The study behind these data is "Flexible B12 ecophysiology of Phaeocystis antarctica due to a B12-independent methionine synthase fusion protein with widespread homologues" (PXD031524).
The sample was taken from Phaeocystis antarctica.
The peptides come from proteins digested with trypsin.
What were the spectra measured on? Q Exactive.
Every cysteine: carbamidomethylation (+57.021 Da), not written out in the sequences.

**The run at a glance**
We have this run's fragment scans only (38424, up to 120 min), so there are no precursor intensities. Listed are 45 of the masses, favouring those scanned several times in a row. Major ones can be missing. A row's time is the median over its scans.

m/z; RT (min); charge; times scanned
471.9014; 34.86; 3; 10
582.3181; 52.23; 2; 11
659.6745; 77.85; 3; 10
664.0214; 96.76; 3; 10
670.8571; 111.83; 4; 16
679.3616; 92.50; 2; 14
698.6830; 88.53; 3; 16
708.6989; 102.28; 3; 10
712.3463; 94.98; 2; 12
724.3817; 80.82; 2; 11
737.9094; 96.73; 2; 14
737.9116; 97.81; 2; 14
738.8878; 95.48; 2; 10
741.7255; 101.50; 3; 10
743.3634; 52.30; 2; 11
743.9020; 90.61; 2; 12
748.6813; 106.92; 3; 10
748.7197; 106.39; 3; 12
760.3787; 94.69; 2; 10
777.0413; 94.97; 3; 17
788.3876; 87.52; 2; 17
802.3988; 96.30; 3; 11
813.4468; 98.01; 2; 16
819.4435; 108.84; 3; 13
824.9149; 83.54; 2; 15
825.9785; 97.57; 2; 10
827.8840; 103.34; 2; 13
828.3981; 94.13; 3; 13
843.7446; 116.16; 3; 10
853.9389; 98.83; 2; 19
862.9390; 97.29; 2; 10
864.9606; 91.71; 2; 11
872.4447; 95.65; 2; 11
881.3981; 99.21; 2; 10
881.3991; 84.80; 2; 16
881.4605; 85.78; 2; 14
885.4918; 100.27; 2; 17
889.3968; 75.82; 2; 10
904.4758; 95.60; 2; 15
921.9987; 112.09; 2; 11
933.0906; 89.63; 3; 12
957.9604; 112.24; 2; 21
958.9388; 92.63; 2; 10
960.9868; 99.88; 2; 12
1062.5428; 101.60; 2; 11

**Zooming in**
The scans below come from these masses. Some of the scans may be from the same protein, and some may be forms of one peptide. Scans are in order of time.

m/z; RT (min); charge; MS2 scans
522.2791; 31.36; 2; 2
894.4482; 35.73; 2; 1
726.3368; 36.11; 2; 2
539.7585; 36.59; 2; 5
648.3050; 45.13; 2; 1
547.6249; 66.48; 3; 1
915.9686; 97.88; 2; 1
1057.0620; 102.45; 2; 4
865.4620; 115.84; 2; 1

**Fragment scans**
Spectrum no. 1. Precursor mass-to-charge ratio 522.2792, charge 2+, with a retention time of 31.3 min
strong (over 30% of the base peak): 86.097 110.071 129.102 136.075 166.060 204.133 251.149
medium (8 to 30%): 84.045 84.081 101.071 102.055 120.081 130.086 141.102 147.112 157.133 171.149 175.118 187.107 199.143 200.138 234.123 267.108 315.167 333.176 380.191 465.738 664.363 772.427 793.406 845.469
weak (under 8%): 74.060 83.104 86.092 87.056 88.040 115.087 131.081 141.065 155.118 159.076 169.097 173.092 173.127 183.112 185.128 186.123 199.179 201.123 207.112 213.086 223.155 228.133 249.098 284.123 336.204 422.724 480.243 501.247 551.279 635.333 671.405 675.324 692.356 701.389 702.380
Identified fragments: 147.112: y1, 204.133: y2, 333.176: y3, 480.243: y4, 551.279: y5, 664.363: y6, 793.406: y7, 465.738: y8++, 251.149: b2, 380.191: b3, 129.102: y1-H2O, 130.086: y1-NH3, 186.123: y2-H2O, 187.107: y2-NH3, 315.167: y3-H2O, 223.155: a2, 157.133: int IA-CO, 185.128: int IA, 249.098: int HE-H2O, 267.108: int HE, 84.045: Imm-E-H2O, 84.081: Imm-K-NH3, 86.097: Imm-L/I, 102.055: Imm-E, 110.071: Imm-H, 120.081: Imm-F
Ranked matches:
1. IHEIAFEGK, probability 99%
Protein: Glycerol-3-phosphate dehydrogenase [NAD(+)] (PANT1444_LOCUS14173, A0A7S0EXZ6)

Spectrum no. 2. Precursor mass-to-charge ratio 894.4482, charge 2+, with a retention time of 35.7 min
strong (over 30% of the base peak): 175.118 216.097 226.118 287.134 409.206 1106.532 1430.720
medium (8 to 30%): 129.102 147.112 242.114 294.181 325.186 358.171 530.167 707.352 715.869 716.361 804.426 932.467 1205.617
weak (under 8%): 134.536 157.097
Identified fragments: 175.118: y1, 804.426: y7, 932.467: y9, 1106.532: y11, 1205.617: y12, 1430.720: y14, 715.869: y14++, 216.097: b3, 287.134: b4, 358.171: b5, 707.352: y14-NH3++, 226.118: int PQ, 325.186: int PQV
Ranked matches:
1. SGAAAPQVSSGAISTVNDR, probability 90%
Protein: Myosin motor domain-containing protein (PANT1444_LOCUS21953, A0A7S0I6D7)

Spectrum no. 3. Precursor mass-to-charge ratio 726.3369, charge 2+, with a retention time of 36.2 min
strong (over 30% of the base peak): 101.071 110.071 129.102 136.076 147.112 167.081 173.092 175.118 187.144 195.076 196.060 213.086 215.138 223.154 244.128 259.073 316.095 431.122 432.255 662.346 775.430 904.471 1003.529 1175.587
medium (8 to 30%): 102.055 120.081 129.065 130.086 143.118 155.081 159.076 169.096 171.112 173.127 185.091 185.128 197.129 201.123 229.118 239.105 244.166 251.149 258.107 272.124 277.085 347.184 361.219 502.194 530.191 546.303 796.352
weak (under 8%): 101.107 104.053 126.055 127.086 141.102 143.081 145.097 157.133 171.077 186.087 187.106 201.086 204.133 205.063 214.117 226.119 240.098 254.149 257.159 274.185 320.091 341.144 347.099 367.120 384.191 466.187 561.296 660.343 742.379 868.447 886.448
Identified fragments: 175.118: y1, 274.185: y2, 361.219: y3, 432.255: y4, 561.296: y5, 662.346: y6, 775.430: y7, 904.471: y8, 1003.529: y9, 1175.587: y11, 277.085: b2, 257.159: y2-NH3, 213.086: b2-CH4SO, 259.073: b2-H2O, 316.095: b3-H2O, 431.122: b4-H2O, 530.191: b5-H2O, 102.055: a1, 272.124: int GDV, 320.091: int M[Oxidation]GD, 104.053: Imm-M
Ranked matches:
1. EM[Oxidation]GDVEITEASVR, probability 99%
Protein: SEC63 domain-containing protein (PANT1444_LOCUS11892, A0A7S0ES92)

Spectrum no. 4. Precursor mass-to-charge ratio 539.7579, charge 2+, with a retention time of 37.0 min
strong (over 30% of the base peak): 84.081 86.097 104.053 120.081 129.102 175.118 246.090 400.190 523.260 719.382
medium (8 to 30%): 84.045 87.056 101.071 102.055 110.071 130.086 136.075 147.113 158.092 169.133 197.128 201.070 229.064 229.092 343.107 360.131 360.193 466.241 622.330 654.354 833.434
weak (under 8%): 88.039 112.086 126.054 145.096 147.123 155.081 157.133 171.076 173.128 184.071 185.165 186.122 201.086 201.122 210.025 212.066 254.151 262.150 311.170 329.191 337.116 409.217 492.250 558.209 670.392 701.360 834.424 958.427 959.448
Identified fragments: none
Ranked matches: unknown

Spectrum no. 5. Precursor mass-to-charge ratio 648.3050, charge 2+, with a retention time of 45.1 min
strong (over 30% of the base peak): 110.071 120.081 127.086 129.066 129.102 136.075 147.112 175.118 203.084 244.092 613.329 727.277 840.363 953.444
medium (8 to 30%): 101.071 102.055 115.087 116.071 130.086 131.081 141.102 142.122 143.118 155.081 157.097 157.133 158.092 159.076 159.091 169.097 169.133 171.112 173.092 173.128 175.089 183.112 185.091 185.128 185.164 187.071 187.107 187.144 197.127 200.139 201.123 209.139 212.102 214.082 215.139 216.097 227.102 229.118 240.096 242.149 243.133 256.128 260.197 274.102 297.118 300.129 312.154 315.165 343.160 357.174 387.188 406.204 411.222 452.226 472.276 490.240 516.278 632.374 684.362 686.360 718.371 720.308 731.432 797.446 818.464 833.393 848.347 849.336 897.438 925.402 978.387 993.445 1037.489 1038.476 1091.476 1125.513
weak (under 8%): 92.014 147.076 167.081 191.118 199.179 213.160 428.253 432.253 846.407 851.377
Identified fragments: 175.118: y1, 452.226: y3, 727.277: y5, 840.363: y6, 953.444: y7, 129.066: b2, 244.092: b3, 343.160: b4, 158.092: y1-NH3, 101.071: a2, 216.097: a3, 315.165: a4, 136.075: Imm-Y
Ranked matches:
1. AGDVLLCDNYR, probability 99%
Protein: TauD/TfdA-like domain-containing protein (PANT1444_LOCUS11470, A0A7S0ER57)

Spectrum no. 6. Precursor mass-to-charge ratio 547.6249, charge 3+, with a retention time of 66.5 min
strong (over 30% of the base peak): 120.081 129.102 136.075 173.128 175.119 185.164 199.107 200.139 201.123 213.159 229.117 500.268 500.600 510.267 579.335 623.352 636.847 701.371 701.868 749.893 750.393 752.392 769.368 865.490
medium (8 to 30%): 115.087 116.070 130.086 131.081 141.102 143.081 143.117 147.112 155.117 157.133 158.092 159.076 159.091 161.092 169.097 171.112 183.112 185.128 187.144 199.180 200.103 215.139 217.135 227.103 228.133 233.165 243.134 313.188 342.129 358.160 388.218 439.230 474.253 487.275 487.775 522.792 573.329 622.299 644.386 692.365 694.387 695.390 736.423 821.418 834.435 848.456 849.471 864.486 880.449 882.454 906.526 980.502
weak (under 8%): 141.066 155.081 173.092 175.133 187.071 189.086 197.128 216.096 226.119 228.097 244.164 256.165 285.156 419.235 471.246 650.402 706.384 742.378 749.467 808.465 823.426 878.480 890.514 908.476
Identified fragments: 175.119: y1, 487.275: y8++, 522.792: y9++, 579.335: y10++, 636.847: y11++, 701.371: y12++, 749.893: y13++, 500.268: y13+++, 143.081: b2, 769.368: b8, 882.454: b9, 158.092: y1-NH3, 742.378: y6-NH3, 692.365: y12-H2O++, 115.087: a2, 342.129: int PED, 358.160: int EDL, 487.775: y8++ isotope, 500.600: y13+++ isotope, 701.868: y12++ isotope, 750.393: y13++ isotope
Ranked matches:
1. AAPEDLATIEEGLRR, probability 99%
Protein: SEC63 domain-containing protein (PANT1444_LOCUS11892, A0A7S0ES92)

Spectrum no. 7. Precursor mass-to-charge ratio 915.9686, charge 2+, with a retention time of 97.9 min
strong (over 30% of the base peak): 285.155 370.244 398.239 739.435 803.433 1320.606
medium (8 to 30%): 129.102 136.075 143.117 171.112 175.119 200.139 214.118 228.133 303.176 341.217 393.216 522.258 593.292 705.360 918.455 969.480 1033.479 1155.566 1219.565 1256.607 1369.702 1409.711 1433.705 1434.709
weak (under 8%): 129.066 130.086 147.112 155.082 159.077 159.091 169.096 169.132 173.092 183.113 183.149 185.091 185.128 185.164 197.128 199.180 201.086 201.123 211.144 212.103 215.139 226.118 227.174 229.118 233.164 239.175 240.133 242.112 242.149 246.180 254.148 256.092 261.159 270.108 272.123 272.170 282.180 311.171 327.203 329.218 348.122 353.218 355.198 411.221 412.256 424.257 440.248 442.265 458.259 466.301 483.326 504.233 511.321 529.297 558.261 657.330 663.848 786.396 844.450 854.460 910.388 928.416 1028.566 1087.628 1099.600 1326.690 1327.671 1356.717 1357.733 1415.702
Identified fragments: none
Ranked matches: unassigned

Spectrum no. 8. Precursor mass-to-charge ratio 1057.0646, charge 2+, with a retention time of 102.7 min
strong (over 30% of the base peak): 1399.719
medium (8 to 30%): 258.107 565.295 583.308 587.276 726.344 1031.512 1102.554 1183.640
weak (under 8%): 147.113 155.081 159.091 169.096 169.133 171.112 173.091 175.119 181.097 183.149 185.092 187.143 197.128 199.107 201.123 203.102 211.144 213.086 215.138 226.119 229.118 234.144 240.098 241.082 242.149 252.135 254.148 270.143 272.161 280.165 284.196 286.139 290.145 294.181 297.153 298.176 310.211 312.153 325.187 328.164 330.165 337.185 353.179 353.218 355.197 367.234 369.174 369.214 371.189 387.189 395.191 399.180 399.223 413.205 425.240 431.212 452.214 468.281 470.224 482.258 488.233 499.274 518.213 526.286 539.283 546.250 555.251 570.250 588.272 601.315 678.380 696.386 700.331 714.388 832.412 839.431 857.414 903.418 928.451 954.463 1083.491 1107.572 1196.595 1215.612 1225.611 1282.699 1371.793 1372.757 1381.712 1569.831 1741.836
Identified fragments: none
Ranked matches: unknown

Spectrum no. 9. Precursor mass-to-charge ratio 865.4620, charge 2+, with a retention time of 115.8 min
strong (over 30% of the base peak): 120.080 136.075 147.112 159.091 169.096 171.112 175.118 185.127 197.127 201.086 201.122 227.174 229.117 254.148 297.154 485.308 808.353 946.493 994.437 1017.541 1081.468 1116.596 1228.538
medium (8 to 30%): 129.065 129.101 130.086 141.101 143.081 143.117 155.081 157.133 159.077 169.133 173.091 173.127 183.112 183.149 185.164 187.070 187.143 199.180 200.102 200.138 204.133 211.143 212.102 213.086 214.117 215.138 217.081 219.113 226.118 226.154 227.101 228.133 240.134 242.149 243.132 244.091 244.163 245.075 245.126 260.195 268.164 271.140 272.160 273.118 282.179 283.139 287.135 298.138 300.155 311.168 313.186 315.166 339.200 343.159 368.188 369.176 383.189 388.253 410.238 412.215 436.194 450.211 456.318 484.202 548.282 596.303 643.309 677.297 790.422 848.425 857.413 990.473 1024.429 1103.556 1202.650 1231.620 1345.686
Identified fragments: 147.112: y1, 260.195: y2, 388.253: y4, 548.282: y5, 790.422: y7, 946.493: y9, 1017.541: y10, 1116.596: y11, 1231.620: y12, 1345.686: y13, 171.112: b2, 272.160: b3, 129.101: y1-H2O, 130.086: y1-NH3, 254.148: b3-H2O, 596.303: b6-H2O, 143.117: a2, 244.163: a3
Ranked matches:
1. IGTINDVAGVELCGALK, probability 99%
Protein: Glycerol-3-phosphate dehydrogenase [NAD(+)] (PANT1444_LOCUS14173, A0A7S0EXZ6)

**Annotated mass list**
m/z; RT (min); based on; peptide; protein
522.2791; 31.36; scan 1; IHEIAFEGK; Glycerol-3-phosphate dehydrogenase [NAD(+)] (A0A7S0EXZ6)
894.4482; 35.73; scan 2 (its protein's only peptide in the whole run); SGAAAPQVSSGAISTVNDR; Myosin motor domain-containing protein (A0A7S0I6D7) (rests on one peptide)
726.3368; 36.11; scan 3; EM[Oxidation]GDVEITEASVR; SEC63 domain-containing protein (A0A7S0ES92)
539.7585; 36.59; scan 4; unassigned; -
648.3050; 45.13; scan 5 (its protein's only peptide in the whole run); AGDVLLCDNYR; TauD/TfdA-like domain-containing protein (A0A7S0ER57) (rests on one peptide)
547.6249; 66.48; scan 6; AAPEDLATIEEGLRR; SEC63 domain-containing protein (A0A7S0ES92)
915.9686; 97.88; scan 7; unassigned; -
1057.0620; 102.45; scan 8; unassigned; -
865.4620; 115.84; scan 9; IGTINDVAGVELCGALK; Glycerol-3-phosphate dehydrogenase [NAD(+)] (A0A7S0EXZ6)

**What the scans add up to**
- Scans 1 and 9: 2 peptides of Glycerol-3-phosphate dehydrogenase [NAD(+)] (PANT1444_LOCUS14173, A0A7S0EXZ6). These scans cover residues 215-231 and 351-359 of its 367 residues.
- Scans 3 and 6: 2 peptides of SEC63 domain-containing protein (PANT1444_LOCUS11892, A0A7S0ES92). These scans cover residues 40-52 and 157-171 of its 450 residues.